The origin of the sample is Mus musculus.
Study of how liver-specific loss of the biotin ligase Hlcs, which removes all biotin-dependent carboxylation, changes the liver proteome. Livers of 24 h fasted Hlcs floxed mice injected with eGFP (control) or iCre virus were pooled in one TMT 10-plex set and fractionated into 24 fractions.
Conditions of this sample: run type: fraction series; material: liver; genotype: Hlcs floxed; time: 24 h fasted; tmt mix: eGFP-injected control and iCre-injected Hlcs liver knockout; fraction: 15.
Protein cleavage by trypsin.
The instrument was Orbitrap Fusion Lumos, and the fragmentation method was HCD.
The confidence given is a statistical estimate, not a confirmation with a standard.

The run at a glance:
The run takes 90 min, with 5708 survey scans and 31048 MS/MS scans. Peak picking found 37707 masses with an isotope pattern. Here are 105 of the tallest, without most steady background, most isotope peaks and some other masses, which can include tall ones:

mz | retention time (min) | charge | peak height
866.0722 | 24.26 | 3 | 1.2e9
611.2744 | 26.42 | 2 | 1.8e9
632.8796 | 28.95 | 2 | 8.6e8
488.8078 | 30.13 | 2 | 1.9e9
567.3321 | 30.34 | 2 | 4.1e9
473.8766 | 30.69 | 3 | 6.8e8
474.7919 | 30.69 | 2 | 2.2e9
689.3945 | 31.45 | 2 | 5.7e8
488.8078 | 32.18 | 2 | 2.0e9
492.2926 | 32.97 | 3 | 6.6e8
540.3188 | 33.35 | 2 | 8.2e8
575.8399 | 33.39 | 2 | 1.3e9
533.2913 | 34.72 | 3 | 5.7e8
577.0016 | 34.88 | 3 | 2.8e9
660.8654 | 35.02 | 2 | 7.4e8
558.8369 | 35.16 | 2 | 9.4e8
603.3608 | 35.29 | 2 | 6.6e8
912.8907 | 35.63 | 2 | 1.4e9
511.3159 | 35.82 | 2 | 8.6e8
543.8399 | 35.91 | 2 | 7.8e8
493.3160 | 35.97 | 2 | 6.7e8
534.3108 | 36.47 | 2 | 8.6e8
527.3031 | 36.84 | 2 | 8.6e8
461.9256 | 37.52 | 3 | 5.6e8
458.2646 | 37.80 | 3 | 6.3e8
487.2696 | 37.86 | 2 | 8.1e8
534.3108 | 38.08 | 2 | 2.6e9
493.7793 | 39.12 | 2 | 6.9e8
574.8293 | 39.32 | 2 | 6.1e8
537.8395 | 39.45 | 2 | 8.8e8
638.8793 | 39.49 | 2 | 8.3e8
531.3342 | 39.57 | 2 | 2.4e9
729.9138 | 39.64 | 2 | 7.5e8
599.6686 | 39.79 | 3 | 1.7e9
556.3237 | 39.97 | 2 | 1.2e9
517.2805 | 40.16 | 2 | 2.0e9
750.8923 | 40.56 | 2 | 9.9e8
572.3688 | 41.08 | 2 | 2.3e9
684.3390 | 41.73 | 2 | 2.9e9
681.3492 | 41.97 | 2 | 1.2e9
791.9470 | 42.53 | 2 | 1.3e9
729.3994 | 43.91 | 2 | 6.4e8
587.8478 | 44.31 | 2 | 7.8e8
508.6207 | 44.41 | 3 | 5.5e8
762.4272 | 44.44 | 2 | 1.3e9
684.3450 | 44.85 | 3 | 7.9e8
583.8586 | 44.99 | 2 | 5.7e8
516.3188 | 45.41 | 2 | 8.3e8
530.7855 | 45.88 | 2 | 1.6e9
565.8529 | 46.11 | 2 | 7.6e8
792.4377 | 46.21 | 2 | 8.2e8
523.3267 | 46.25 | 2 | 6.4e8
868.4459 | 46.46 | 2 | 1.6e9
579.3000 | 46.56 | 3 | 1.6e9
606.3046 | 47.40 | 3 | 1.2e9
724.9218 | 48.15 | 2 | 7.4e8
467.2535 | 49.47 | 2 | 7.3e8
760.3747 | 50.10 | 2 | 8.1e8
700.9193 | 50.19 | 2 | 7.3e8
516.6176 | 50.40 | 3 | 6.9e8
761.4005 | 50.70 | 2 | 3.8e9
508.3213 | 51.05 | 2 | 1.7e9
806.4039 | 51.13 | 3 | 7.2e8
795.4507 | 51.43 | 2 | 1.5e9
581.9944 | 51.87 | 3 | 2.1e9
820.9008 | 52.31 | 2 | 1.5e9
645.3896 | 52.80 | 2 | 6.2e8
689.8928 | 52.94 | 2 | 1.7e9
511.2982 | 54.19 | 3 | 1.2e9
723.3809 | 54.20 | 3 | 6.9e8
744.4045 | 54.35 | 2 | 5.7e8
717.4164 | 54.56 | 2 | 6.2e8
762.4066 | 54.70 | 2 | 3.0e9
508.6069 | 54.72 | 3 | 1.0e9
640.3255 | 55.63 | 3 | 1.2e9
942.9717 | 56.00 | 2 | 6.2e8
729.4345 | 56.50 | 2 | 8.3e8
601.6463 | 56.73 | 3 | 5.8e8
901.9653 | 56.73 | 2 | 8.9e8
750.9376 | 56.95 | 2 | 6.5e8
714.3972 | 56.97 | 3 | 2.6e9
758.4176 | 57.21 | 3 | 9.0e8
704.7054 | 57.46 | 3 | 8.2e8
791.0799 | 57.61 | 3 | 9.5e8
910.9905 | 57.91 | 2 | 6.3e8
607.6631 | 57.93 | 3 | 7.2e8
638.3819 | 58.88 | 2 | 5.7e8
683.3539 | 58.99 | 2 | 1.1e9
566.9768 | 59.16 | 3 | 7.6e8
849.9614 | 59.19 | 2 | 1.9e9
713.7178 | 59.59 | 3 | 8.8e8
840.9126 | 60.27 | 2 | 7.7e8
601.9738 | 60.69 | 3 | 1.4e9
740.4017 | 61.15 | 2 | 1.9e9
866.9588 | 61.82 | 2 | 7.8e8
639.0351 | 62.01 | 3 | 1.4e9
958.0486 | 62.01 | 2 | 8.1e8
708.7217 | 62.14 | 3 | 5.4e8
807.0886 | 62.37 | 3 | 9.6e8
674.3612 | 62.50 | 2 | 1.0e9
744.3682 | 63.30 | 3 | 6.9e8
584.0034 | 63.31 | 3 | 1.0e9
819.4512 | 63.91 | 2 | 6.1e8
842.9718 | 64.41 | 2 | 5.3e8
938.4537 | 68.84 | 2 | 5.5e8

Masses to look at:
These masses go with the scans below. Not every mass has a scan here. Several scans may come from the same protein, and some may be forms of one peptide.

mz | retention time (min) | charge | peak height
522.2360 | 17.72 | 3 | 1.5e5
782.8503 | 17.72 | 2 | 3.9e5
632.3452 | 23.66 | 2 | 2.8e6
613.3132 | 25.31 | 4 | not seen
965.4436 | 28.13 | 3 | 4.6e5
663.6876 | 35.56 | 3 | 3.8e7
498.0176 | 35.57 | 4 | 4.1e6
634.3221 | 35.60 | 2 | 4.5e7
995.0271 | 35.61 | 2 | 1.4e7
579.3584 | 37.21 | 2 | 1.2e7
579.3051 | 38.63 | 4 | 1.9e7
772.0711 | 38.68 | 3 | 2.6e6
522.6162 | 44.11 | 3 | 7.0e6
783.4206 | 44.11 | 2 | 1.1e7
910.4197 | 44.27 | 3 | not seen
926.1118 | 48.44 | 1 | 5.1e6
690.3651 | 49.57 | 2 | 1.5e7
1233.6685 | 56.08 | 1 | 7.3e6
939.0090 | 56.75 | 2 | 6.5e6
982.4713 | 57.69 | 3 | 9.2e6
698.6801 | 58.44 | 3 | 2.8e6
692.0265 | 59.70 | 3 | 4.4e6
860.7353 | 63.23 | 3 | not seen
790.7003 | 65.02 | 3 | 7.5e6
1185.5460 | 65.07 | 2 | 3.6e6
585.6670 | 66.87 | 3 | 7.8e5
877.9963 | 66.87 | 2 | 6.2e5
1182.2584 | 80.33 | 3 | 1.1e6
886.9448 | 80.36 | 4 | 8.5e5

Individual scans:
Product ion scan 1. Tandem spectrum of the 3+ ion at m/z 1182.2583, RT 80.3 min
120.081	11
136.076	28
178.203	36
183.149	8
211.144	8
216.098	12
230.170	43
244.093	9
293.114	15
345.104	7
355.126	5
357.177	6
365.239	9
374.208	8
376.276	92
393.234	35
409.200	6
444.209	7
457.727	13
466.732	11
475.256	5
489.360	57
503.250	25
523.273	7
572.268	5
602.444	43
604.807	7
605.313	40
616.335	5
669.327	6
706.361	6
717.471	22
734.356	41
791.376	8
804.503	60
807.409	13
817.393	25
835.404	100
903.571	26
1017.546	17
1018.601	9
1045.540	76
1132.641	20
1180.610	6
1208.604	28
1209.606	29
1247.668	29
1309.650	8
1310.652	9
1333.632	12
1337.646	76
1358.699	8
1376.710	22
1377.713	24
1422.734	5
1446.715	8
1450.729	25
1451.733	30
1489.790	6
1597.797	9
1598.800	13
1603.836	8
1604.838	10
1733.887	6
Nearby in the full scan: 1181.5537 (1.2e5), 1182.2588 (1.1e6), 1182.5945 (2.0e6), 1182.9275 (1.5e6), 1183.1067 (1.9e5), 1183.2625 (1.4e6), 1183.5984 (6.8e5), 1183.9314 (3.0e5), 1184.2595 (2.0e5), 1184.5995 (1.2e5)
Putative IDs:
- [+229.1629]-YPDETPLYEIFSQENLEDNDVSDILK[+229.1629], 99%
Assignments: [(120.081, "immonium F"), (136.076, "immonium Y"), (183.149, "internal-PL-CO"), (211.144, "internal-PL"), (216.098, "internal-SQ"), (230.170, "tag ion"), (244.093, "internal-EN"), (293.114, "internal-YE"), (345.104, "internal-DND"), (357.177, "internal-ENL"), (365.239, "a(1)"), (374.208, "internal-PLY"), (376.276, "y(1)"), (393.234, "b(1)"), (475.256, "internal-TPLY"), (489.360, "y(2)"), (503.250, "internal-PLYE"), (602.444, "y(3)"), (605.313, "b(3)"), (616.335, "internal-PLYEI"), (706.361, "a(4)"), (717.471, "y(4)"), (734.356, "b(4)"), (804.503, "y(5)"), (807.409, "a(5)"), (817.393, "b(5)-H2O"), (835.404, "b(5)"), (903.571, "y(6)"), (1017.546, "a(7)"), (1018.601, "y(7)"), (1045.540, "b(7)"), (1132.641, "y(8)"), (1180.610, "a(8)"), (1208.604, "b(8)"), (1209.606, "b(8) 13C"), (1247.668, "y(9)"), (1309.650, "a(9)"), (1310.652, "a(9) 13C"), (1337.646, "b(9)"), (1358.699, "y(10)-H2O"), (1376.710, "y(10)"), (1377.713, "y(10) 13C"), (1422.734, "a(10)"), (1450.729, "b(10)"), (1451.733, "b(10) 13C"), (1489.790, "y(11)"), (1597.797, "b(11)"), (1598.800, "b(11) 13C"), (1603.836, "y(12)"), (1604.838, "y(12) 13C")]

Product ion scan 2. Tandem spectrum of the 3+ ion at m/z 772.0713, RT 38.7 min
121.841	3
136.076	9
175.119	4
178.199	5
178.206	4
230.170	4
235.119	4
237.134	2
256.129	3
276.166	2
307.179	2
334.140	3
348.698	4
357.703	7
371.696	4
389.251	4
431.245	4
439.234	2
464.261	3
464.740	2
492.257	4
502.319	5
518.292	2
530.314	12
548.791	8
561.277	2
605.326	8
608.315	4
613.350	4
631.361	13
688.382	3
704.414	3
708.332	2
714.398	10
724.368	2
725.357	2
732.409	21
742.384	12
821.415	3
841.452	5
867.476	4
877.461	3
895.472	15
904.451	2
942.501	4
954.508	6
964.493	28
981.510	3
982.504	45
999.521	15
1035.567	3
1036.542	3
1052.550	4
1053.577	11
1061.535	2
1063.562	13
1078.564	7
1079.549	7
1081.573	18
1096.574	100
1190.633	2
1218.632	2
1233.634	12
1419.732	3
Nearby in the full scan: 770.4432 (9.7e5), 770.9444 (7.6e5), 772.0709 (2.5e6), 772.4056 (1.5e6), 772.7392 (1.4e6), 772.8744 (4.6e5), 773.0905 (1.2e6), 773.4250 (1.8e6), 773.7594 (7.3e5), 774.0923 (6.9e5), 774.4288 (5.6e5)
Putative IDs:
- [+229.1629]-GSGVTTYSVHPGTVHSELTR, 99%
Assignments: [(136.076, "immonium Y"), (175.119, "y(1)"), (230.170, "tag ion"), (235.119, "internal-HP"), (237.134, "internal-VH"), (256.129, "internal-PGT"), (276.166, "y(2)"), (371.696, "y(6)^2+"), (389.251, "y(3)"), (431.245, "b(3)"), (492.257, "internal-PGTVH"), (502.319, "a(4)"), (518.292, "y(4)"), (530.314, "b(4)"), (548.791, "y(10)^2+"), (605.326, "y(5)"), (608.315, "y(11)-H2O^2+"), (613.350, "b(5)-H2O"), (631.361, "b(5)"), (704.414, "a(6)"), (714.398, "b(6)-H2O"), (724.368, "y(6)-H2O"), (725.357, "y(6)-NH3"), (732.409, "b(6)"), (742.384, "y(6)"), (841.452, "y(7)"), (867.476, "a(7)"), (877.461, "b(7)-H2O"), (895.472, "b(7)"), (942.501, "y(8)"), (954.508, "a(8)"), (964.493, "b(8)-H2O"), (981.510, "y(9)-H2O"), (982.504, "b(8)"), (999.521, "y(9)"), (1053.577, "a(9)"), (1061.535, "b(19)-H2O^2+"), (1063.562, "b(9)-H2O"), (1078.564, "y(10)-H2O"), (1079.549, "y(10)-NH3"), (1081.573, "b(9)"), (1096.574, "y(10)"), (1190.633, "a(10)"), (1218.632, "b(10)"), (1233.634, "y(11)"), (1419.732, "y(13)")]

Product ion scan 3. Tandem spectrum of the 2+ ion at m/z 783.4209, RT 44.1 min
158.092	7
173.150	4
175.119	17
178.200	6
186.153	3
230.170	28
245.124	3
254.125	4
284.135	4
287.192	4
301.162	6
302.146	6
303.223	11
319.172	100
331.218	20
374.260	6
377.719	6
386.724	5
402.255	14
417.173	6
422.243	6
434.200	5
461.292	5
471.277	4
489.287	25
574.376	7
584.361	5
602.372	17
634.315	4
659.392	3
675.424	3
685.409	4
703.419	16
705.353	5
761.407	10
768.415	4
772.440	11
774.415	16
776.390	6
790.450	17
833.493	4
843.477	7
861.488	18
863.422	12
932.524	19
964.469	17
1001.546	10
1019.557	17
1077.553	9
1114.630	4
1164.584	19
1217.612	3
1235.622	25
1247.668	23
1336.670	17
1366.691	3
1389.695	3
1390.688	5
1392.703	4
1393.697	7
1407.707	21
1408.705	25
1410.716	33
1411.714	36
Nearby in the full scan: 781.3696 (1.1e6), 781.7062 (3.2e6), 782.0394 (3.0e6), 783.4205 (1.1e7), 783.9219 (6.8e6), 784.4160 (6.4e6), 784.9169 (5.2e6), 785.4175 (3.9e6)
Putative IDs:
- [+229.1629]-TASLTSAASIDGSR, 99%
Assignments: [(158.092, "y(1)-NH3"), (175.119, "y(1)"), (230.170, "tag ion"), (245.124, "y(2)-NH3"), (301.162, "y(3)-H2O"), (302.146, "y(3)-NH3"), (303.223, "a(1)"), (319.172, "y(3)"), (331.218, "b(1)"), (374.260, "a(2)"), (402.255, "b(2)"), (417.173, "y(4)-NH3"), (434.200, "y(4)"), (461.292, "a(3)"), (471.277, "b(3)-H2O"), (489.287, "b(3)"), (574.376, "a(4)"), (584.361, "b(4)-H2O"), (602.372, "b(4)"), (634.315, "y(6)"), (675.424, "a(5)"), (685.409, "b(5)-H2O"), (703.419, "b(5)"), (705.353, "y(7)"), (772.440, "b(6)-H2O"), (774.415, "precursor-H2O^2+"), (776.390, "y(8)"), (790.450, "b(6)"), (833.493, "a(7)"), (843.477, "b(7)-H2O"), (861.488, "b(7)"), (863.422, "y(9)"), (932.524, "b(8)"), (964.469, "y(10)"), (1001.546, "b(9)-H2O"), (1019.557, "b(9)"), (1077.553, "y(11)"), (1114.630, "b(10)-H2O"), (1164.584, "y(12)"), (1217.612, "y(13)-H2O"), (1235.622, "y(13)"), (1247.668, "b(11)")]

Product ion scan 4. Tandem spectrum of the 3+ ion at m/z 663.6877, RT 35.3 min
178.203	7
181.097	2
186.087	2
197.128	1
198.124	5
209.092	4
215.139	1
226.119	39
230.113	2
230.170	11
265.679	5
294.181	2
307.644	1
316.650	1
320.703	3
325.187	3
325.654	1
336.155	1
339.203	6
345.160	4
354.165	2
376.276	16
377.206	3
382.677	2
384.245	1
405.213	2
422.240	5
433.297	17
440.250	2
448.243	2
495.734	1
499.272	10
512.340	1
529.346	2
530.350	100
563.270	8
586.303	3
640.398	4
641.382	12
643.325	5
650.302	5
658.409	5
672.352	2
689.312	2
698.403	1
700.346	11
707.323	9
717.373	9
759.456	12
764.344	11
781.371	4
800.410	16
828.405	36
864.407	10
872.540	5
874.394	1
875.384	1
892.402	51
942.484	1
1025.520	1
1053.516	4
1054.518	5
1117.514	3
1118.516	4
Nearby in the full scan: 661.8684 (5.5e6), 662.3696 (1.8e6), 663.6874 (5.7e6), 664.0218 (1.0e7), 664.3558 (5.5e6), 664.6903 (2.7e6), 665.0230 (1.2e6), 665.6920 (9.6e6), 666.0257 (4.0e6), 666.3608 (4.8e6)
Putative IDs:
- [+229.1629]-M[+15.9949]ADSGGQPQLTQPGK[+229.1629], 99%
Assignments: [(186.087, "internal-GQ"), (197.128, "internal-LT-H2O"), (198.124, "internal-QP-CO"), (215.139, "internal-LT"), (226.119, "internal-QP"), (230.113, "internal-TQ"), (230.170, "tag ion"), (265.679, "y(3)^2+"), (339.203, "internal-PQL"), (376.276, "y(1)"), (377.206, "b(1)"), (384.245, "b(2)-CH4SO"), (433.297, "y(2)"), (440.250, "internal-PQLT"), (448.243, "b(2)"), (499.272, "b(3)-CH4SO"), (512.340, "y(3)-H2O"), (530.350, "y(3)"), (563.270, "b(3)"), (586.303, "b(4)-CH4SO"), (640.398, "y(4)-H2O"), (641.382, "y(4)-NH3"), (643.325, "b(5)-CH4SO"), (650.302, "b(4)"), (658.409, "y(4)"), (689.312, "b(5)-H2O"), (700.346, "b(6)-CH4SO"), (707.323, "b(5)"), (759.456, "y(5)"), (764.344, "b(6)"), (828.405, "b(7)-CH4SO"), (864.407, "a(7)"), (872.540, "y(6)"), (874.394, "b(7)-H2O"), (875.384, "b(7)-NH3"), (892.402, "b(7)"), (1053.516, "b(9)-CH4SO"), (1054.518, "b(9)-CH4SO 13C"), (1117.514, "b(9)")]

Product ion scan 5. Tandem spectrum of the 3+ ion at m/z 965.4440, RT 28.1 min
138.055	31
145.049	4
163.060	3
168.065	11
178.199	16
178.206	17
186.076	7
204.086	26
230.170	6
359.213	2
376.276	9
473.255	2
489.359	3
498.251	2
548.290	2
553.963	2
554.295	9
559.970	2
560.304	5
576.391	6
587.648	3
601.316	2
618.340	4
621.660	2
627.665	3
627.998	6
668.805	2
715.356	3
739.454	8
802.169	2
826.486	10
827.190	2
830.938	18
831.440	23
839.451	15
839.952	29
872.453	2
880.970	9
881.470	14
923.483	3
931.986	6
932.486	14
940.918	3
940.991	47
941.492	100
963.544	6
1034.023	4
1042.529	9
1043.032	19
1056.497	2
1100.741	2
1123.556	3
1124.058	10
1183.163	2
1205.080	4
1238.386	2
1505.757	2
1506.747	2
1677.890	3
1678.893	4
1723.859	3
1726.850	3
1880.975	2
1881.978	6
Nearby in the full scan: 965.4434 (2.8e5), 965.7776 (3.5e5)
Putative IDs:
- [+229.1629]-ENQN[+1216.4229]HSYSLK[+229.1629], 90%
Assignments: [(138.055, "HexNAc fragment"), (168.065, "HexNAc-2H2O"), (186.076, "HexNAc-H2O"), (204.086, "HexNAc"), (230.170, "tag ion"), (359.213, "b(1)"), (376.276, "y(1)"), (473.255, "b(2)"), (489.359, "y(2)"), (559.970, "Y0^3+"), (576.391, "y(3)"), (601.316, "b(3)"), (627.665, "Y1^3+"), (627.998, "Y1^3+ 13C"), (715.356, "b(4)"), (739.454, "y(4)"), (826.486, "y(5)"), (839.451, "Y0^2+"), (839.952, "Y0^2+ 13C"), (940.991, "Y1^2+"), (941.492, "Y1^2+ 13C"), (963.544, "y(6)"), (1042.529, "Y2^2+"), (1043.032, "Y2^2+ 13C"), (1123.556, "Y3^2+"), (1677.890, "Y0"), (1678.893, "Y0 13C"), (1880.975, "Y1")]

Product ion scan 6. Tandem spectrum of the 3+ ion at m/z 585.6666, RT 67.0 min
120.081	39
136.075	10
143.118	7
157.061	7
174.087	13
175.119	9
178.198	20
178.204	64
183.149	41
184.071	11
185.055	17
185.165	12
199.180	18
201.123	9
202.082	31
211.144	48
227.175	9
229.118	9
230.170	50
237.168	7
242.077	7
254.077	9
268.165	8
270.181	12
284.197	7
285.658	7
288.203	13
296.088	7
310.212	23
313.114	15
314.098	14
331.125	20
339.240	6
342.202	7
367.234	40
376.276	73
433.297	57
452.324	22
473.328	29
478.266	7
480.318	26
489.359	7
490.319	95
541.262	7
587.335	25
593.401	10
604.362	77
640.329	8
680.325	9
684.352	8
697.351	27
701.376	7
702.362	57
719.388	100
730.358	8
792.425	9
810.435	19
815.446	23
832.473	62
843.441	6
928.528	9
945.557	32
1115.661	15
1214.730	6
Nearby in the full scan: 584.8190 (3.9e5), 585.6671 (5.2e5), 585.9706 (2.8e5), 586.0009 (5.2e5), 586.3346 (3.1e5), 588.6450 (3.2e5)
Putative IDs:
- NSEPLVGIILDNGGK[+229.1629], 99%
Assignments: [(174.087, "a(2)"), (183.149, "internal-PL-CO"), (184.071, "b(2)-H2O"), (185.055, "b(2)-NH3"), (199.180, "internal-II-CO"), (201.123, "internal-LD-CO"), (202.082, "b(2)"), (211.144, "internal-PL"), (227.175, "internal-II"), (229.118, "internal-LD"), (230.170, "tag ion"), (270.181, "internal-LVG"), (284.197, "internal-GII"), (310.212, "internal-PLV"), (313.114, "b(3)-H2O"), (314.098, "b(3)-NH3"), (331.125, "b(3)"), (342.202, "internal-ILD"), (367.234, "internal-PLVG"), (376.276, "y(1)"), (433.297, "y(2)"), (480.318, "internal-PLVGI"), (490.319, "y(3)"), (541.262, "b(5)"), (587.335, "y(4)-NH3"), (593.401, "internal-PLVGII"), (604.362, "y(4)"), (640.329, "b(6)"), (680.325, "b(7)-NH3"), (697.351, "b(7)"), (701.376, "y(5)-H2O"), (702.362, "y(5)-NH3"), (719.388, "y(5)"), (792.425, "b(8)-H2O"), (810.435, "b(8)"), (815.446, "y(6)-NH3"), (832.473, "y(6)"), (928.528, "y(7)-NH3"), (945.557, "y(7)"), (1115.661, "y(9)"), (1214.730, "y(10)")]

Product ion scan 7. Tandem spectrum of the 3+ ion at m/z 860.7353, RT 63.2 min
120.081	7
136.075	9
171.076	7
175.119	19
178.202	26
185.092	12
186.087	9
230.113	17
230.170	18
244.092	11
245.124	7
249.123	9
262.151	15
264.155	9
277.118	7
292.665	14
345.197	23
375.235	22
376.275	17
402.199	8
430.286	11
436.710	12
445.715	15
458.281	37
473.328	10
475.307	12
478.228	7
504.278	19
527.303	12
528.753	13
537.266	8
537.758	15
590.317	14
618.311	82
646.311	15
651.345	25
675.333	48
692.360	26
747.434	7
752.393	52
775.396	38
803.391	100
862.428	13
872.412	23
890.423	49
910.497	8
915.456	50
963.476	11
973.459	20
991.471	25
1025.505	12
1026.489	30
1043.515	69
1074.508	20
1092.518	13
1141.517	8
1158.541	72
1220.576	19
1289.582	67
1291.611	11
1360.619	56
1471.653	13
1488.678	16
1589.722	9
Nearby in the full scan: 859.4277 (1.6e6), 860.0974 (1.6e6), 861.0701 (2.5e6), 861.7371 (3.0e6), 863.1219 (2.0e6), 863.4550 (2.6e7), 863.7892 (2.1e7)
Putative IDs:
- [+229.1629]-DLC[+57.0215]GQSTTQAMDQYTFELSR, 99%
Assignments: [(120.081, "immonium F"), (136.075, "immonium Y"), (175.119, "y(1)"), (186.087, "internal-GQ"), (230.113, "internal-TQ"), (230.170, "tag ion"), (244.092, "internal-DQ"), (245.124, "y(2)-NH3"), (249.123, "internal-TF"), (262.151, "y(2)"), (277.118, "internal-FE"), (345.197, "b(1)"), (375.235, "y(3)"), (402.199, "internal-TTQA"), (430.286, "a(2)"), (458.281, "b(2)"), (504.278, "y(4)"), (590.317, "a(3)"), (618.311, "b(3)"), (651.345, "y(5)"), (675.333, "b(4)"), (752.393, "y(6)"), (775.396, "a(5)"), (803.391, "b(5)"), (862.428, "a(6)"), (872.412, "b(6)-H2O"), (890.423, "b(6)"), (915.456, "y(7)"), (963.476, "a(7)"), (973.459, "b(7)-H2O"), (991.471, "b(7)"), (1025.505, "y(8)-H2O"), (1026.489, "y(8)-NH3"), (1043.515, "y(8)"), (1074.508, "b(8)-H2O"), (1092.518, "b(8)"), (1141.517, "y(9)-NH3"), (1158.541, "y(9)"), (1220.576, "b(9)"), (1289.582, "y(10)"), (1291.611, "b(10)"), (1360.619, "y(11)"), (1471.653, "y(12)-NH3"), (1488.678, "y(12)"), (1589.722, "y(13)")]

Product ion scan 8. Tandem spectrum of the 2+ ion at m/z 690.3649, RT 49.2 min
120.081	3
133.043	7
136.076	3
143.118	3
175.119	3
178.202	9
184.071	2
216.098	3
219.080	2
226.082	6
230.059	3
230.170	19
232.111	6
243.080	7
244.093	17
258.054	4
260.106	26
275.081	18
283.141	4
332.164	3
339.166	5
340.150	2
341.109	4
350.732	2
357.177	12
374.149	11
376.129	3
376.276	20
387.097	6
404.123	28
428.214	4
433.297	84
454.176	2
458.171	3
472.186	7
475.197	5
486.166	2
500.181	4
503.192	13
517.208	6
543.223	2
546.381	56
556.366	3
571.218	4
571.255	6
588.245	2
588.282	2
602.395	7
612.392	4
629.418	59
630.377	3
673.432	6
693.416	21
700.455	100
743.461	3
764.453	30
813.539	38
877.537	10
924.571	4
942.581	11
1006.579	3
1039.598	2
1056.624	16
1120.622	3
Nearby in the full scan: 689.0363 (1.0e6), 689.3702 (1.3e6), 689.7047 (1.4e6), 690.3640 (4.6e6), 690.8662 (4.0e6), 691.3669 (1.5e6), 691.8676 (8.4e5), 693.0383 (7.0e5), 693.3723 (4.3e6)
Putative IDs:
- VC[+57.0215]NELAM[+15.9949]LGK[+229.1629], 99%
Assignments: [(133.043, "immonium C(cam)"), (230.170, "tag ion"), (232.111, "a(2)"), (260.106, "b(2)"), (332.164, "internal-LAM[+15.9949]"), (339.166, "internal-NEL-H2O"), (357.177, "internal-NEL"), (374.149, "b(3)"), (376.276, "y(1)"), (404.123, "internal-C[+57.0215]NE"), (428.214, "internal-NELA"), (433.297, "y(2)"), (475.197, "a(4)"), (486.166, "b(4)-NH3"), (503.192, "b(4)"), (517.208, "internal-C[+57.0215]NEL"), (546.381, "y(3)"), (629.418, "y(4)-CH4SO"), (693.416, "y(4)"), (700.455, "y(5)-CH4SO"), (764.453, "y(5)"), (813.539, "y(6)-CH4SO"), (877.537, "y(6)"), (942.581, "y(7)-CH4SO"), (1006.579, "y(7)"), (1056.624, "y(8)-CH4SO"), (1120.622, "y(8)")]

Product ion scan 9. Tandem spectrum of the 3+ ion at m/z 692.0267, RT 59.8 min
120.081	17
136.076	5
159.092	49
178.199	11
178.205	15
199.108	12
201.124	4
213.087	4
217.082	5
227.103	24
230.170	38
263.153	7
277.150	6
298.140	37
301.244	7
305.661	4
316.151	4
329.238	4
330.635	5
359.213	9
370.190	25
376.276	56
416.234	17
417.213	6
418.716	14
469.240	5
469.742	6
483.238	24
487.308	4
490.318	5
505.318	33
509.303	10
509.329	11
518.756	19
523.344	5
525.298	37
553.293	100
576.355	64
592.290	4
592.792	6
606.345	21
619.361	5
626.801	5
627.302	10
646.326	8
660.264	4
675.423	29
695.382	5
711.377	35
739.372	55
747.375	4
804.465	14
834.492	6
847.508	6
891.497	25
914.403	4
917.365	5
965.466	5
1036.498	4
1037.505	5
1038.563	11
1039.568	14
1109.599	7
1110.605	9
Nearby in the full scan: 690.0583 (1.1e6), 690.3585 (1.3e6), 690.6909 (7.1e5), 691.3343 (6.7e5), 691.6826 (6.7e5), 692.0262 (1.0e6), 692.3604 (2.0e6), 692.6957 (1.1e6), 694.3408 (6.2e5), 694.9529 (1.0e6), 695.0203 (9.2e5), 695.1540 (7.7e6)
Putative IDs:
- [+229.1629]-EGHWPEAFSEVAEK[+229.1629], 99%
Assignments: [(120.081, "immonium F"), (159.092, "immonium W"), (199.108, "internal-PE-CO"), (217.082, "internal-SE"), (227.103, "internal-PE"), (230.170, "tag ion"), (277.150, "b(3)^2+"), (298.140, "internal-PEA"), (316.151, "internal-SEV"), (359.213, "b(1)"), (370.190, "b(4)^2+"), (376.276, "y(1)"), (416.234, "b(2)"), (418.716, "b(5)^2+"), (483.238, "b(6)^2+"), (487.308, "y(2)-H2O"), (505.318, "y(2)"), (518.756, "b(7)^2+"), (525.298, "a(3)"), (553.293, "b(3)"), (576.355, "y(3)"), (592.290, "b(8)^2+"), (592.792, "b(8)^2+ 13C"), (626.801, "b(9)-H2O^2+"), (675.423, "y(4)"), (711.377, "a(4)"), (739.372, "b(4)"), (804.465, "y(5)"), (891.497, "y(6)"), (965.466, "b(6)"), (1036.498, "b(7)"), (1037.505, "b(7) 13C"), (1038.563, "y(7)"), (1039.568, "y(7) 13C"), (1109.599, "y(8)"), (1110.605, "y(8) 13C")]

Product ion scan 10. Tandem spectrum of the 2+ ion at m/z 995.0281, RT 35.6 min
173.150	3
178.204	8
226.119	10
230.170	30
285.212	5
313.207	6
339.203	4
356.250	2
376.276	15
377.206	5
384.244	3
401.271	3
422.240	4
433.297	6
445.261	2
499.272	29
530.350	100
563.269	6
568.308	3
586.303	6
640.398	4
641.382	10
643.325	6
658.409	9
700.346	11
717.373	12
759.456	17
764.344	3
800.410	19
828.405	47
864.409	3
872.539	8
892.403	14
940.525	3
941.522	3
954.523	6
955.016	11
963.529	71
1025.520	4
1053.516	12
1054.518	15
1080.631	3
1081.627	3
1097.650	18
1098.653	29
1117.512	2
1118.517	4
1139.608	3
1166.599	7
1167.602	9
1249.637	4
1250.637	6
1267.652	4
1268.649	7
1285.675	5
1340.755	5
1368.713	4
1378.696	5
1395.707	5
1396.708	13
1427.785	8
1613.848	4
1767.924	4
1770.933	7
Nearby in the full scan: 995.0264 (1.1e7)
Same neutral mass as scan 4, in a different charge state and at about the same time. Recurring here: that scan's b(7), b(9), y(1), y(2), y(3), y(4), y(5) and y(6).
Putative IDs:
- [+229.1629]-M[+15.9949]ADSGGQPQLTQPGK[+229.1629], 99%
Assignments: [(230.170, "tag ion"), (339.203, "internal-PQL"), (376.276, "y(1)"), (377.206, "b(1)"), (384.244, "b(2)-CH4SO"), (433.297, "y(2)"), (499.272, "b(3)-CH4SO"), (530.350, "y(3)"), (563.269, "b(3)"), (568.308, "internal-PQLTQ"), (586.303, "b(4)-CH4SO"), (640.398, "y(4)-H2O"), (641.382, "y(4)-NH3"), (643.325, "b(5)-CH4SO"), (658.409, "y(4)"), (700.346, "b(6)-CH4SO"), (759.456, "y(5)"), (764.344, "b(6)"), (828.405, "b(7)-CH4SO"), (864.409, "a(7)"), (872.539, "y(6)"), (892.403, "b(7)"), (1053.516, "b(9)-CH4SO"), (1054.518, "b(9)-CH4SO 13C"), (1080.631, "y(8)-NH3"), (1081.627, "y(8)-NH3 13C"), (1097.650, "y(8)"), (1117.512, "b(9)"), (1166.599, "b(10)-CH4SO"), (1167.602, "b(10)-CH4SO 13C"), (1267.652, "b(11)-CH4SO"), (1395.707, "b(12)-CH4SO")]

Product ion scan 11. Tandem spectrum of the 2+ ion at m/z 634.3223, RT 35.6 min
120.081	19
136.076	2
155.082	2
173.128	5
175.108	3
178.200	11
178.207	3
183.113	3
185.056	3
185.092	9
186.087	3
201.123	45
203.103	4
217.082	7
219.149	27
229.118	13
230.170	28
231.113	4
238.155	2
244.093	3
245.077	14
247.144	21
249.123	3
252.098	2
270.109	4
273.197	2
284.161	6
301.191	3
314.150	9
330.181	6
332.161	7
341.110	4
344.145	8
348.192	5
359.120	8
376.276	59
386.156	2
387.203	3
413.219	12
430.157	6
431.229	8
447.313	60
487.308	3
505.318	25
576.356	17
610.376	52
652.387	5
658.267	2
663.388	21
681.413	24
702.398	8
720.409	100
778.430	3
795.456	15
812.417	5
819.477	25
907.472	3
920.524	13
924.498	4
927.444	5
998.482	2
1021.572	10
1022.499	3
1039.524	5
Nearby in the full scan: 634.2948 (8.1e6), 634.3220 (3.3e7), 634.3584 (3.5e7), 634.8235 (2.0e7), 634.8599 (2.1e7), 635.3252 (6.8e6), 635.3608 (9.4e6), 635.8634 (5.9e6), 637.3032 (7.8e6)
Putative IDs:
- DIDENAYAK[+229.1629], 99%
Assignments: [(136.076, "immonium Y"), (201.123, "a(2)"), (229.118, "b(2)"), (230.170, "tag ion"), (341.110, "internal-DEN-H2O"), (344.145, "b(3)"), (359.120, "internal-DEN"), (376.276, "y(1)"), (430.157, "internal-DENA"), (447.313, "y(2)"), (610.376, "y(3)"), (658.267, "b(6)"), (681.413, "y(4)"), (778.430, "y(5)-NH3"), (795.456, "y(5)"), (907.472, "y(6)-NH3"), (924.498, "y(6)"), (1022.499, "y(7)-NH3"), (1039.524, "y(7)")]

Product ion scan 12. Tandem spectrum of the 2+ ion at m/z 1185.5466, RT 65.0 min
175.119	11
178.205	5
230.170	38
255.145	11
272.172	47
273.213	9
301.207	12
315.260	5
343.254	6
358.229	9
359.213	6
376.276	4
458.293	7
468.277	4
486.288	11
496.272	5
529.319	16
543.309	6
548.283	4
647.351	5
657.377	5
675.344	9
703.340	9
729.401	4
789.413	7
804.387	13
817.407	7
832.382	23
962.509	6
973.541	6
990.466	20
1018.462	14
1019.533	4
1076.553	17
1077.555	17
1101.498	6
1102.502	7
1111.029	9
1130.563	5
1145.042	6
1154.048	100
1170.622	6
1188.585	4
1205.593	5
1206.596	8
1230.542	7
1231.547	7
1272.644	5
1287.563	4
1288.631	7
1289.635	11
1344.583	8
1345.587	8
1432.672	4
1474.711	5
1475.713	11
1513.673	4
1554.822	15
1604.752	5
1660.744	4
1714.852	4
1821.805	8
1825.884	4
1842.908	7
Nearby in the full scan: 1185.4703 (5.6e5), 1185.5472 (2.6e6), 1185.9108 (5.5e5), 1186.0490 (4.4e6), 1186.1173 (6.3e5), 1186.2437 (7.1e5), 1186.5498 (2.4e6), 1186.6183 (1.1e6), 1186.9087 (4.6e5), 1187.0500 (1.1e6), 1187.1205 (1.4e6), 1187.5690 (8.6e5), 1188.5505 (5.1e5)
Putative IDs:
- [+229.1629]-AGQGC[+57.0215]EWM[+15.9949]EGGPAFVFEPR, 99%
Assignments: [(175.119, "y(1)"), (230.170, "tag ion"), (255.145, "y(2)-NH3"), (272.172, "y(2)"), (273.213, "a(1)"), (301.207, "b(1)"), (358.229, "b(2)"), (458.293, "a(3)"), (468.277, "b(3)-H2O"), (486.288, "b(3)"), (543.309, "b(4)"), (548.283, "y(4)"), (647.351, "y(5)"), (675.344, "a(5)"), (703.340, "b(5)"), (804.387, "a(6)"), (832.382, "b(6)"), (962.509, "y(8)"), (990.466, "a(7)"), (1018.462, "b(7)"), (1019.533, "y(9)"), (1076.553, "y(10)"), (1077.555, "y(10) 13C"), (1101.498, "b(8)-CH4SO"), (1102.502, "b(8)-CH4SO 13C"), (1205.593, "y(11)"), (1206.596, "y(11) 13C"), (1230.542, "b(9)-CH4SO"), (1231.547, "b(9)-CH4SO 13C"), (1287.563, "b(10)-CH4SO"), (1288.631, "y(12)-CH4SO"), (1344.583, "b(11)-CH4SO"), (1345.587, "b(11)-CH4SO 13C"), (1474.711, "y(13)-CH4SO")]
Another precursor seems to contribute: [+229.1629]-IADQC[+57.0215]PSSLAIQENANALAR (2+, m/z 1186.11): b(3) 529.319, b(4) 657.377, y(7) 729.401, b(5) 817.407, y(11) 1170.622, b(10) 1272.644, y(15) 1554.822, y(16) 1714.852, y(17) 1842.908

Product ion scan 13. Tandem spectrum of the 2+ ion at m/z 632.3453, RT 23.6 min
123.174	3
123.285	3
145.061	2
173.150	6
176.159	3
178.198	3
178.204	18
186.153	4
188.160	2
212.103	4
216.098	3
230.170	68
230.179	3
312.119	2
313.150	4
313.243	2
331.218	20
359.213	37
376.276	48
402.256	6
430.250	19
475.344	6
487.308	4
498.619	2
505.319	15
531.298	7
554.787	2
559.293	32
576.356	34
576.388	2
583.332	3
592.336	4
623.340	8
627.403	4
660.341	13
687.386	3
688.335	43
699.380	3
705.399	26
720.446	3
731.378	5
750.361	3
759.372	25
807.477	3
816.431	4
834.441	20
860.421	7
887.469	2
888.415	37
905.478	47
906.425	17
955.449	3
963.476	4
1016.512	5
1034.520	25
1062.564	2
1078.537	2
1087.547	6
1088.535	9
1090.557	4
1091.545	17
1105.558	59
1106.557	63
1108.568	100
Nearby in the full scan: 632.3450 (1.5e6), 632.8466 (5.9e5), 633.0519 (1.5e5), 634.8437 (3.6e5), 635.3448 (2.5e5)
Putative IDs:
- [+229.1629]-EAEEAEK[+229.1629], 99%
Assignments: [(230.170, "tag ion"), (331.218, "a(1)"), (359.213, "b(1)"), (376.276, "y(1)"), (402.256, "a(2)"), (430.250, "b(2)"), (487.308, "y(2)-H2O"), (505.319, "y(2)"), (531.298, "a(3)"), (559.293, "b(3)"), (576.356, "y(3)"), (623.340, "precursor-H2O^2+"), (660.341, "a(4)"), (687.386, "y(4)-H2O"), (688.335, "b(4)"), (705.399, "y(4)"), (731.378, "a(5)"), (759.372, "b(5)"), (816.431, "y(5)-H2O"), (834.441, "y(5)"), (860.421, "a(6)"), (887.469, "y(6)-H2O"), (888.415, "b(6)"), (905.478, "y(6)")]

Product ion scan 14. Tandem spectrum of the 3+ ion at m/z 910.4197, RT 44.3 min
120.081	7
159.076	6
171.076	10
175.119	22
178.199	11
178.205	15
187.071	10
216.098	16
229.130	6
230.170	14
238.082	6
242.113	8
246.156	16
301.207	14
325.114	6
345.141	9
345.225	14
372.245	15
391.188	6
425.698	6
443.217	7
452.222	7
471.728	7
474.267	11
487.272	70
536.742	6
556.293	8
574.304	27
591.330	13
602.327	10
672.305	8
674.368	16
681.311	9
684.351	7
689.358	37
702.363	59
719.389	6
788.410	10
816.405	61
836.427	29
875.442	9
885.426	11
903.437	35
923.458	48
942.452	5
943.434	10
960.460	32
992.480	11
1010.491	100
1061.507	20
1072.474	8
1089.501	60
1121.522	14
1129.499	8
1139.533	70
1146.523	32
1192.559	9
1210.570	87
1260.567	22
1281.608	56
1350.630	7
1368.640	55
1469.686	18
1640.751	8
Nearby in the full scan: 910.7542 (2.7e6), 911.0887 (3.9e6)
Putative IDs:
- [+229.1629]-AADSQNSGEGNTSAAESSFSQEVAR, 99%
Assignments: [(120.081, "immonium F"), (159.076, "internal-SA"), (175.119, "y(1)"), (187.071, "internal-AD"), (216.098, "internal-SQ"), (229.130, "y(2)-NH3"), (230.170, "tag ion"), (246.156, "y(2)"), (301.207, "b(1)"), (345.141, "internal-SQE"), (345.225, "y(3)"), (372.245, "b(2)"), (474.267, "y(4)"), (487.272, "b(3)"), (556.293, "b(4)-H2O"), (574.304, "b(4)"), (602.327, "y(5)"), (674.368, "a(5)"), (684.351, "b(5)-H2O"), (689.358, "y(6)"), (702.363, "b(5)"), (788.410, "a(6)"), (816.405, "b(6)"), (836.427, "y(7)"), (875.442, "a(7)"), (885.426, "b(7)-H2O"), (903.437, "b(7)"), (923.458, "y(8)"), (942.452, "b(8)-H2O"), (943.434, "b(8)-NH3"), (960.460, "b(8)"), (992.480, "y(9)-H2O"), (1010.491, "y(9)"), (1061.507, "a(9)"), (1072.474, "b(9)-NH3"), (1089.501, "b(9)"), (1121.522, "y(10)-H2O"), (1129.499, "b(10)-NH3"), (1139.533, "y(10)"), (1146.523, "b(10)"), (1192.559, "y(11)-H2O"), (1210.570, "y(11)"), (1260.567, "b(11)"), (1281.608, "y(12)"), (1350.630, "y(13)-H2O"), (1368.640, "y(13)"), (1469.686, "y(14)"), (1640.751, "y(16)")]

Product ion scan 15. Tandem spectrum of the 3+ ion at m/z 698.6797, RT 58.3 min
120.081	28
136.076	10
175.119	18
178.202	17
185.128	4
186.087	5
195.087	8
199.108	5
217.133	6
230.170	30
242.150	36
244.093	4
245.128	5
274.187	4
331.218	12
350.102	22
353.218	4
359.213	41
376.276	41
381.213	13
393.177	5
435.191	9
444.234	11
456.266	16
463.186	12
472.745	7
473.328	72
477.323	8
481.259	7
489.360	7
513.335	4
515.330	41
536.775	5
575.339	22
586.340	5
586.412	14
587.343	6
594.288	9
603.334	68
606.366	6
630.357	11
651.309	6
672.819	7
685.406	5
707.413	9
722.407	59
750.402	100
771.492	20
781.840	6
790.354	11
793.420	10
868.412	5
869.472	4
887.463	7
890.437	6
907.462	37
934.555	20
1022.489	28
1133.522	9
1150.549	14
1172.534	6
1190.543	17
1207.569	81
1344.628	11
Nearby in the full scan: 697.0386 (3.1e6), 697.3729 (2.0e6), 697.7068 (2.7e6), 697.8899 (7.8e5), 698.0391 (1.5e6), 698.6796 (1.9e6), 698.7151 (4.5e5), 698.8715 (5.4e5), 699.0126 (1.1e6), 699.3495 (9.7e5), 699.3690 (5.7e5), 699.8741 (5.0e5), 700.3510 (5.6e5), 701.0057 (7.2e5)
Putative IDs:
- [+229.1629]-EPFFHGQDNYDQLVR, 99%
Assignments: [(120.081, "immonium F"), (136.076, "immonium Y"), (175.119, "y(1)"), (186.087, "internal-GQ"), (195.087, "internal-HG"), (217.133, "internal-PF-CO"), (230.170, "tag ion"), (242.150, "internal-QL"), (244.093, "internal-QD"), (245.128, "internal-PF"), (274.187, "y(2)"), (331.218, "a(1)"), (359.213, "b(1)"), (444.234, "b(5)^2+"), (456.266, "b(2)"), (472.745, "b(6)^2+"), (515.330, "y(4)"), (536.775, "b(7)^2+"), (575.339, "a(3)"), (594.288, "b(8)^2+"), (603.334, "b(3)"), (630.357, "y(5)"), (651.309, "b(9)^2+"), (672.819, "y(11)^2+"), (722.407, "a(4)"), (750.402, "b(4)"), (781.840, "b(11)-NH3^2+"), (790.354, "b(11)^2+"), (793.420, "y(6)"), (868.412, "y(14)^2+"), (887.463, "b(5)"), (890.437, "y(7)-NH3"), (907.462, "y(7)"), (1022.489, "y(8)"), (1133.522, "y(9)-NH3"), (1150.549, "y(9)"), (1190.543, "y(10)-NH3"), (1207.569, "y(10)"), (1344.628, "y(11)")]

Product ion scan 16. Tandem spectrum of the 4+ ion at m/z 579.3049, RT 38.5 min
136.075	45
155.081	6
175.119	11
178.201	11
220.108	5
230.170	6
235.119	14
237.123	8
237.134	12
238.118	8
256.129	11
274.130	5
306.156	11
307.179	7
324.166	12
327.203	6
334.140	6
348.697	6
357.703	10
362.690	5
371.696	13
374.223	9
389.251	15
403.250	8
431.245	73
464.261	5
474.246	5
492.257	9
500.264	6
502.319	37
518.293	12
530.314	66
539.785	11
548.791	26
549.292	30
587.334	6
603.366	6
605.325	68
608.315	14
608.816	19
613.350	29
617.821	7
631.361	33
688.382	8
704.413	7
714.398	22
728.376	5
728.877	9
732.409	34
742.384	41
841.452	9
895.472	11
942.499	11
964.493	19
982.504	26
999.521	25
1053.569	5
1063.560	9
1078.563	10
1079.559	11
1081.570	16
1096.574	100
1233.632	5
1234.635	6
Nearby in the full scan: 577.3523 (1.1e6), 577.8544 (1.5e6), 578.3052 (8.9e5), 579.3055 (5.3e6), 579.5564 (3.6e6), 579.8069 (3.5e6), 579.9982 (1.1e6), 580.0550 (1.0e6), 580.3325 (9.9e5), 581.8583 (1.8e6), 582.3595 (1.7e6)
Same neutral mass as scan 2, in a different charge state and at about the same time. The peaks in common include scan 2's y(6), y(6)^2+, y(7), y(8), y(9), y(10), y(10)^2+ and y(11).
Putative IDs:
- [+229.1629]-GSGVTTYSVHPGTVHSELTR, 99%
Assignments: [(136.075, "immonium Y"), (155.081, "internal-PG"), (175.119, "y(1)"), (230.170, "tag ion"), (235.119, "internal-HP"), (237.134, "internal-VH"), (238.118, "internal-PGT-H2O"), (256.129, "internal-PGT"), (306.156, "internal-SVH-H2O"), (324.166, "internal-SVH"), (362.690, "y(6)-H2O^2+"), (371.696, "y(6)^2+"), (374.223, "b(2)"), (389.251, "y(3)"), (403.250, "a(3)"), (431.245, "b(3)"), (492.257, "internal-PGTVH"), (500.264, "y(9)^2+"), (502.319, "a(4)"), (518.293, "y(4)"), (530.314, "b(4)"), (539.785, "y(10)-H2O^2+"), (548.791, "y(10)^2+"), (549.292, "y(10)^2+ 13C"), (603.366, "a(5)"), (605.325, "y(5)"), (608.315, "y(11)-H2O^2+"), (608.816, "y(11)-H2O^2+ 13C"), (613.350, "b(5)-H2O"), (631.361, "b(5)"), (704.413, "a(6)"), (714.398, "b(6)-H2O"), (728.376, "b(13)-H2O^2+"), (732.409, "b(6)"), (742.384, "y(6)"), (841.452, "y(7)"), (895.472, "b(7)"), (942.499, "y(8)"), (964.493, "b(8)-H2O"), (982.504, "b(8)"), (999.521, "y(9)"), (1063.560, "b(9)-H2O"), (1078.563, "y(10)-H2O"), (1079.559, "y(10)-H2O 13C"), (1081.570, "b(9)"), (1096.574, "y(10)"), (1233.632, "y(11)"), (1234.635, "y(11) 13C")]

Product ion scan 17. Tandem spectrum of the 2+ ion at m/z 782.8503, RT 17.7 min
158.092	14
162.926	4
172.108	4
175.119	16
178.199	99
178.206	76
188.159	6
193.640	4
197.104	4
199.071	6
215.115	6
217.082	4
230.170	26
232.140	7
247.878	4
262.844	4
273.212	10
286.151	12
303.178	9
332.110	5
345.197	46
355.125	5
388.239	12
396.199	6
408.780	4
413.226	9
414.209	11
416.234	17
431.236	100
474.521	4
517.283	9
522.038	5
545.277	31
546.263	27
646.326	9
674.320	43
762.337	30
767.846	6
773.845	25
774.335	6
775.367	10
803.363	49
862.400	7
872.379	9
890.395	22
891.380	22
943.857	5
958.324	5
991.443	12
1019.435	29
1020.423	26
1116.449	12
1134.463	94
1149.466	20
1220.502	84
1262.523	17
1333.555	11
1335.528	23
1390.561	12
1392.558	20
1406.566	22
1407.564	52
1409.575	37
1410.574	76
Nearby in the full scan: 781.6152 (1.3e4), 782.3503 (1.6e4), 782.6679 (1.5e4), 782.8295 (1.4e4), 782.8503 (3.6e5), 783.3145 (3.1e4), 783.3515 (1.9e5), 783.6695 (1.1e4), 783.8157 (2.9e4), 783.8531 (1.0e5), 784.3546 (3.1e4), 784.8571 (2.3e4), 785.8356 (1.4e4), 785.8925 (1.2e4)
Putative IDs:
- [+229.1629]-DAEEESEDQAGR, 99%
Assignments: [(158.092, "y(1)-NH3"), (175.119, "y(1)"), (199.071, "internal-ES-H2O"), (215.115, "y(2)-NH3"), (217.082, "internal-ES"), (230.170, "tag ion"), (232.140, "y(2)"), (286.151, "y(3)-NH3"), (303.178, "y(3)"), (332.110, "internal-SED"), (345.197, "b(1)"), (388.239, "a(2)"), (413.226, "y(4)-H2O"), (414.209, "y(4)-NH3"), (416.234, "b(2)"), (431.236, "y(4)"), (517.283, "a(3)"), (545.277, "b(3)"), (546.263, "y(5)"), (646.326, "a(4)"), (674.320, "b(4)"), (762.337, "y(7)"), (773.845, "precursor-H2O^2+"), (774.335, "precursor-NH3^2+"), (775.367, "a(5)"), (803.363, "b(5)"), (862.400, "a(6)"), (872.379, "b(6)-H2O"), (890.395, "b(6)"), (891.380, "y(8)"), (991.443, "a(7)"), (1019.435, "b(7)"), (1020.423, "y(9)"), (1116.449, "b(8)-H2O"), (1134.463, "b(8)"), (1149.466, "y(10)"), (1220.502, "y(11)"), (1262.523, "b(9)"), (1333.555, "b(10)")]

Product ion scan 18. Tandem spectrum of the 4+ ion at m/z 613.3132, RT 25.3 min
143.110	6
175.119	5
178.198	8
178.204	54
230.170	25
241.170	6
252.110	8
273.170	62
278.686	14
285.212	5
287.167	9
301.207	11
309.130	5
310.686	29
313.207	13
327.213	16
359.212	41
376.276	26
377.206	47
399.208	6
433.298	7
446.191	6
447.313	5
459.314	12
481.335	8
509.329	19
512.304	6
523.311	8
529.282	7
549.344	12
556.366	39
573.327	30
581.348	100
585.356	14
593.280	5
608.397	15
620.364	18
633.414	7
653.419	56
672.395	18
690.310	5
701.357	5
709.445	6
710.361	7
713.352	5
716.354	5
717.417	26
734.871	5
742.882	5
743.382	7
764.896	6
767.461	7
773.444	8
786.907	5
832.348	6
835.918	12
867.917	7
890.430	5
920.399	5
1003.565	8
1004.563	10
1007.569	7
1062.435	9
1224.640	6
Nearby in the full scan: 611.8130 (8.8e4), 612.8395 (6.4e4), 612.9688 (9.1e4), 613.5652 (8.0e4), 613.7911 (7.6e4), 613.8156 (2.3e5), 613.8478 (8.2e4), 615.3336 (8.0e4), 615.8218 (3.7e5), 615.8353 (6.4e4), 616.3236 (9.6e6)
Putative IDs:
- [+229.1629]-M[+15.9949]PVVTEGSQNHGHNPPM[+15.9949]K[+229.1629], 99%
Assignments: [(230.170, "tag ion"), (278.686, "y(3)-CH4SO^2+"), (309.130, "internal-NHG"), (310.686, "y(3)^2+"), (327.213, "y(4)-CH4SO^2+"), (359.212, "y(4)^2+"), (376.276, "y(1)"), (377.206, "b(1)"), (446.191, "internal-NHGH"), (459.314, "y(2)-CH4SO"), (509.329, "b(3)-CH4SO"), (523.311, "y(2)"), (556.366, "y(3)-CH4SO"), (573.327, "b(3)"), (608.397, "b(4)-CH4SO"), (620.364, "y(3)"), (653.419, "y(4)-CH4SO"), (672.395, "b(4)"), (709.445, "b(5)-CH4SO"), (713.352, "b(11)^2+"), (717.417, "y(4)"), (767.461, "y(5)-CH4SO"), (773.444, "b(5)"), (1224.640, "b(10)-CH4SO")]

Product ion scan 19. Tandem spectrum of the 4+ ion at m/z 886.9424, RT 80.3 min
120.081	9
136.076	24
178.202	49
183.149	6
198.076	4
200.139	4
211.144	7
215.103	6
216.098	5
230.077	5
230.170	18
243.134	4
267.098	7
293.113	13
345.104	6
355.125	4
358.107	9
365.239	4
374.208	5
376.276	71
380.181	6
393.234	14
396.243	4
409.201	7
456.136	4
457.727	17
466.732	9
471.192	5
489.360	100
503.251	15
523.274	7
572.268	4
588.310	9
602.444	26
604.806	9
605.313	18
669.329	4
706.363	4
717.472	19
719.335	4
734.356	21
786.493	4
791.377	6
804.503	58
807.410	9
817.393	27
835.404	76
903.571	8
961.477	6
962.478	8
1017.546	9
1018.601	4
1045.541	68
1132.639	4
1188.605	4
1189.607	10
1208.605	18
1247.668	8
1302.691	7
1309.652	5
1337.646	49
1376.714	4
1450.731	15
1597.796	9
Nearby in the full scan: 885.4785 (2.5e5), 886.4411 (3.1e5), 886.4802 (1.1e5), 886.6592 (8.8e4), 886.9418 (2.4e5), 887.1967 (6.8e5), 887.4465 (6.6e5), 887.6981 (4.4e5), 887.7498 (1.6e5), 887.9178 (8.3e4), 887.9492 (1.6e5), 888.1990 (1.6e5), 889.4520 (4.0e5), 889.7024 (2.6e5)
The same neutral mass as scan 1, in a different charge state and at about the same time. Shared peaks include that scan's y(3), y(4), y(5), y(6), y(7), y(8), y(9) and y(10).
Putative IDs:
- [+229.1629]-YPDETPLYEIFSQENLEDNDVSDILK[+229.1629], 99%
Assignments: [(120.081, "immonium F"), (136.076, "immonium Y"), (183.149, "internal-PL-CO"), (211.144, "internal-PL"), (215.103, "internal-DV"), (216.098, "internal-SQ"), (230.077, "internal-DN"), (230.170, "tag ion"), (243.134, "internal-EI"), (293.113, "internal-YE"), (345.104, "internal-DND"), (365.239, "a(1)"), (374.208, "internal-PLY"), (376.276, "y(1)"), (393.234, "b(1)"), (489.360, "y(2)"), (503.251, "internal-PLYE"), (602.444, "y(3)"), (605.313, "b(3)"), (706.363, "a(4)"), (717.472, "y(4)"), (734.356, "b(4)"), (786.493, "y(5)-H2O"), (804.503, "y(5)"), (807.410, "a(5)"), (817.393, "b(5)-H2O"), (835.404, "b(5)"), (903.571, "y(6)"), (1017.546, "a(7)"), (1018.601, "y(7)"), (1045.541, "b(7)"), (1132.639, "y(8)"), (1208.605, "b(8)"), (1247.668, "y(9)"), (1309.652, "a(9)"), (1337.646, "b(9)"), (1376.714, "y(10)"), (1450.731, "b(10)"), (1597.796, "b(11)")]

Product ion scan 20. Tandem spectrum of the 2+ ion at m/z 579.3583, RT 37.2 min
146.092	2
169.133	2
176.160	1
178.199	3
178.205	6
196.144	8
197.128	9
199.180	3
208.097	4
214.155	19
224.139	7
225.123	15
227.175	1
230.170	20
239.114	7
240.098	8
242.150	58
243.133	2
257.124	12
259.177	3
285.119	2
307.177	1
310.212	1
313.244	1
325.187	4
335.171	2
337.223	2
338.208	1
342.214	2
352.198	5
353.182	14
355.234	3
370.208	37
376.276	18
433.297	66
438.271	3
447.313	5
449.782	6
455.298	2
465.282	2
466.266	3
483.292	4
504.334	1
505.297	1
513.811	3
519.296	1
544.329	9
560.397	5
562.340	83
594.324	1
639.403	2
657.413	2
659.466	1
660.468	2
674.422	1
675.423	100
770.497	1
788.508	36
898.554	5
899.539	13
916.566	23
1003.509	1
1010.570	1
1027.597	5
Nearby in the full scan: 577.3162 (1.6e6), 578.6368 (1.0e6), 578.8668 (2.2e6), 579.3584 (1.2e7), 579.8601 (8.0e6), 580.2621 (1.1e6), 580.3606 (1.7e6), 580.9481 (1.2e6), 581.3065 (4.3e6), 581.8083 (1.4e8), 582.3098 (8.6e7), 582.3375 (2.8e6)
Putative IDs:
- IQQIIEGK[+229.1629], 99%
Assignments: [(199.180, "internal-II-CO"), (214.155, "a(2)"), (224.139, "b(2)-H2O"), (225.123, "b(2)-NH3"), (227.175, "internal-II"), (230.170, "tag ion"), (242.150, "b(2)"), (243.133, "internal-IE"), (257.124, "internal-QQ"), (342.214, "a(3)"), (352.198, "b(3)-H2O"), (353.182, "b(3)-NH3"), (355.234, "internal-QII"), (370.208, "b(3)"), (376.276, "y(1)"), (433.297, "y(2)"), (449.782, "y(6)-H2O^2+"), (455.298, "a(4)"), (465.282, "b(4)-H2O"), (466.266, "b(4)-NH3"), (483.292, "b(4)"), (513.811, "y(7)-H2O^2+"), (544.329, "y(3)-H2O"), (562.340, "y(3)"), (657.413, "y(4)-H2O"), (675.423, "y(4)"), (770.497, "y(5)-H2O"), (788.508, "y(5)"), (898.554, "y(6)-H2O"), (899.539, "y(6)-NH3"), (916.566, "y(6)"), (1027.597, "y(7)-NH3")]

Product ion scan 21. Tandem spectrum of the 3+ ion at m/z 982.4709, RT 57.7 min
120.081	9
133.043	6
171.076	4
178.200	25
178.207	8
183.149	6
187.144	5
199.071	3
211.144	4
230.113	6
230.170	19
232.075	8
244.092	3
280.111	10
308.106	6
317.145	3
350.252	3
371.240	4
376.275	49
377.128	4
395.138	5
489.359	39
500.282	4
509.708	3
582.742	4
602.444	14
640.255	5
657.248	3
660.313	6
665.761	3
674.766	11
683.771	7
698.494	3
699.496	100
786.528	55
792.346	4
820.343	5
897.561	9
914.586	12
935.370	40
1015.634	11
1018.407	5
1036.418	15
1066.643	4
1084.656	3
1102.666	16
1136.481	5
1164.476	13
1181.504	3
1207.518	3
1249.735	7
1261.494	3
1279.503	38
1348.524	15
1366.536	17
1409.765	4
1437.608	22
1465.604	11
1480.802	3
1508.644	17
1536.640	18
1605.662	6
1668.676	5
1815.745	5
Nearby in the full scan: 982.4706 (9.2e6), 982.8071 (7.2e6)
Putative IDs:
- TLREC[+57.0215]C[+57.0215]DTQDSVAC[+57.0215]FSTQSPLLK[+229.1629], 99%
Assignments: [(120.081, "immonium F"), (133.043, "immonium C(cam)"), (183.149, "internal-PL-CO"), (187.144, "a(2)"), (211.144, "internal-PL"), (230.113, "internal-TQ"), (230.170, "tag ion"), (232.075, "internal-AC[+57.0215]"), (244.092, "internal-QD"), (280.111, "internal-C[+57.0215]F-CO"), (308.106, "internal-C[+57.0215]F"), (317.145, "internal-STQ"), (350.252, "y(4)^2+"), (371.240, "b(3)"), (376.275, "y(1)"), (377.128, "internal-C[+57.0215]FS-H2O"), (395.138, "internal-C[+57.0215]FS"), (489.359, "y(2)"), (500.282, "b(4)"), (509.708, "b(8)-H2O^2+"), (582.742, "b(9)^2+"), (602.444, "y(3)"), (640.255, "b(10)^2+"), (660.313, "b(5)"), (674.766, "b(11)-H2O^2+"), (683.771, "b(11)^2+"), (699.496, "y(4)"), (786.528, "y(5)"), (792.346, "a(6)"), (820.343, "b(6)"), (897.561, "y(6)-NH3"), (914.586, "y(6)"), (935.370, "b(7)"), (1015.634, "y(7)"), (1018.407, "b(8)-H2O"), (1036.418, "b(8)"), (1084.656, "y(8)-H2O"), (1102.666, "y(8)"), (1136.481, "a(9)"), (1164.476, "b(9)"), (1249.735, "y(9)"), (1261.494, "b(10)-H2O"), (1279.503, "b(10)"), (1348.524, "b(11)-H2O"), (1366.536, "b(11)"), (1409.765, "y(10)"), (1437.608, "a(12)"), (1465.604, "b(12)"), (1480.802, "y(11)"), (1508.644, "a(13)"), (1536.640, "b(13)")]

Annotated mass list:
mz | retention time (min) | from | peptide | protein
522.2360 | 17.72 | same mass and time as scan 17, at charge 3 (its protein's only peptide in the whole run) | [+229.1629]-DAEEESEDQAGR | Dhx38 (rests on one peptide)
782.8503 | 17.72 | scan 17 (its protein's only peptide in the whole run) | [+229.1629]-DAEEESEDQAGR | Dhx38 (rests on one peptide)
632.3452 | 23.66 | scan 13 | [+229.1629]-EAEEAEK[+229.1629] | Rwdd1
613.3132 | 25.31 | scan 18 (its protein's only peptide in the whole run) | [+229.1629]-M[+15.9949]PVVTEGSQNHGHNPPM[+15.9949]K[+229.1629] | Setdb1 (rests on one peptide)
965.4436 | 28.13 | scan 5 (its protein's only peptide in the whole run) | [+229.1629]-ENQN[+1216.4229]HSYSLK[+229.1629] | Itgav (rests on one peptide)
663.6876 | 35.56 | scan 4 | [+229.1629]-M[+15.9949]ADSGGQPQLTQPGK[+229.1629] | Ndrg2
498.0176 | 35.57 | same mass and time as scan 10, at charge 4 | [+229.1629]-M[+15.9949]ADSGGQPQLTQPGK[+229.1629] | Ndrg2
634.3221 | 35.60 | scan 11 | DIDENAYAK[+229.1629] | Psmd2
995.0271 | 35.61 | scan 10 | [+229.1629]-M[+15.9949]ADSGGQPQLTQPGK[+229.1629] | Ndrg2
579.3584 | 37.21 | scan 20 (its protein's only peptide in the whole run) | IQQIIEGK[+229.1629] | Opa1 (rests on one peptide)
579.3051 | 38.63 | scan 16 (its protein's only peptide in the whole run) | [+229.1629]-GSGVTTYSVHPGTVHSELTR | Rdh11 (rests on one peptide)
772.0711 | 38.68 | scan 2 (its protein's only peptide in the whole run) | [+229.1629]-GSGVTTYSVHPGTVHSELTR | Rdh11 (rests on one peptide)
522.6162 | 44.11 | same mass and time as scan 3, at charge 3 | [+229.1629]-TASLTSAASIDGSR | Ndrg2
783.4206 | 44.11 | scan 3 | [+229.1629]-TASLTSAASIDGSR | Ndrg2
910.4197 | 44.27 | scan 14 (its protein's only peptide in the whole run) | [+229.1629]-AADSQNSGEGNTSAAESSFSQEVAR | Tpr (rests on one peptide)
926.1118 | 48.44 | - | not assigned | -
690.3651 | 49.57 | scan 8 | VC[+57.0215]NELAM[+15.9949]LGK[+229.1629] | Gc
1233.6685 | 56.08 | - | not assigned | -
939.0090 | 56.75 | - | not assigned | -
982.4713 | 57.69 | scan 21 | TLREC[+57.0215]C[+57.0215]DTQDSVAC[+57.0215]FSTQSPLLK[+229.1629] | Gc
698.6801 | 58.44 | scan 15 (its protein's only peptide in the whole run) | [+229.1629]-EPFFHGQDNYDQLVR | Csnk2a2 (rests on one peptide)
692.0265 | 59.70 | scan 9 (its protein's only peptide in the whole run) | [+229.1629]-EGHWPEAFSEVAEK[+229.1629] | Eif1ad (rests on one peptide)
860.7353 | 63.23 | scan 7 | [+229.1629]-DLC[+57.0215]GQSTTQAMDQYTFELSR | Gc
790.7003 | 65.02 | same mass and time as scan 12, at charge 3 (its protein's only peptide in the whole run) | [+229.1629]-AGQGC[+57.0215]EWM[+15.9949]EGGPAFVFEPR | Shpk (rests on one peptide)
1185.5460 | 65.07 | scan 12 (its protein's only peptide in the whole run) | [+229.1629]-AGQGC[+57.0215]EWM[+15.9949]EGGPAFVFEPR | Shpk (rests on one peptide)
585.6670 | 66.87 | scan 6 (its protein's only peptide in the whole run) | NSEPLVGIILDNGGK[+229.1629] | Col14a1 (rests on one peptide)
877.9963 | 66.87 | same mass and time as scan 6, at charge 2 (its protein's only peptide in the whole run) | NSEPLVGIILDNGGK[+229.1629] | Col14a1 (rests on one peptide)
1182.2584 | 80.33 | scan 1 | [+229.1629]-YPDETPLYEIFSQENLEDNDVSDILK[+229.1629] | Rwdd1
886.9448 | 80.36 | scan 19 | [+229.1629]-YPDETPLYEIFSQENLEDNDVSDILK[+229.1629] | Rwdd1

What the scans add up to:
- Scans 1, 13 and 19: 2 peptides of RWD domain-containing protein 1 (Rwdd1, Q9CQK7). These scans cover residues 60-85 and 132-138 of its 243 residues.
- Scans 3, 4 and 10: 2 peptides of Protein NDRG2 (Ndrg2, Q9QYG0). These scans cover residues 288-302 and 330-343 of its 371 residues.
- Scans 7, 8 and 21: 3 peptides of Vitamin D-binding protein (Gc, P21614). These scans cover residues 28-37, 333-352 and 371-393 of its 476 residues.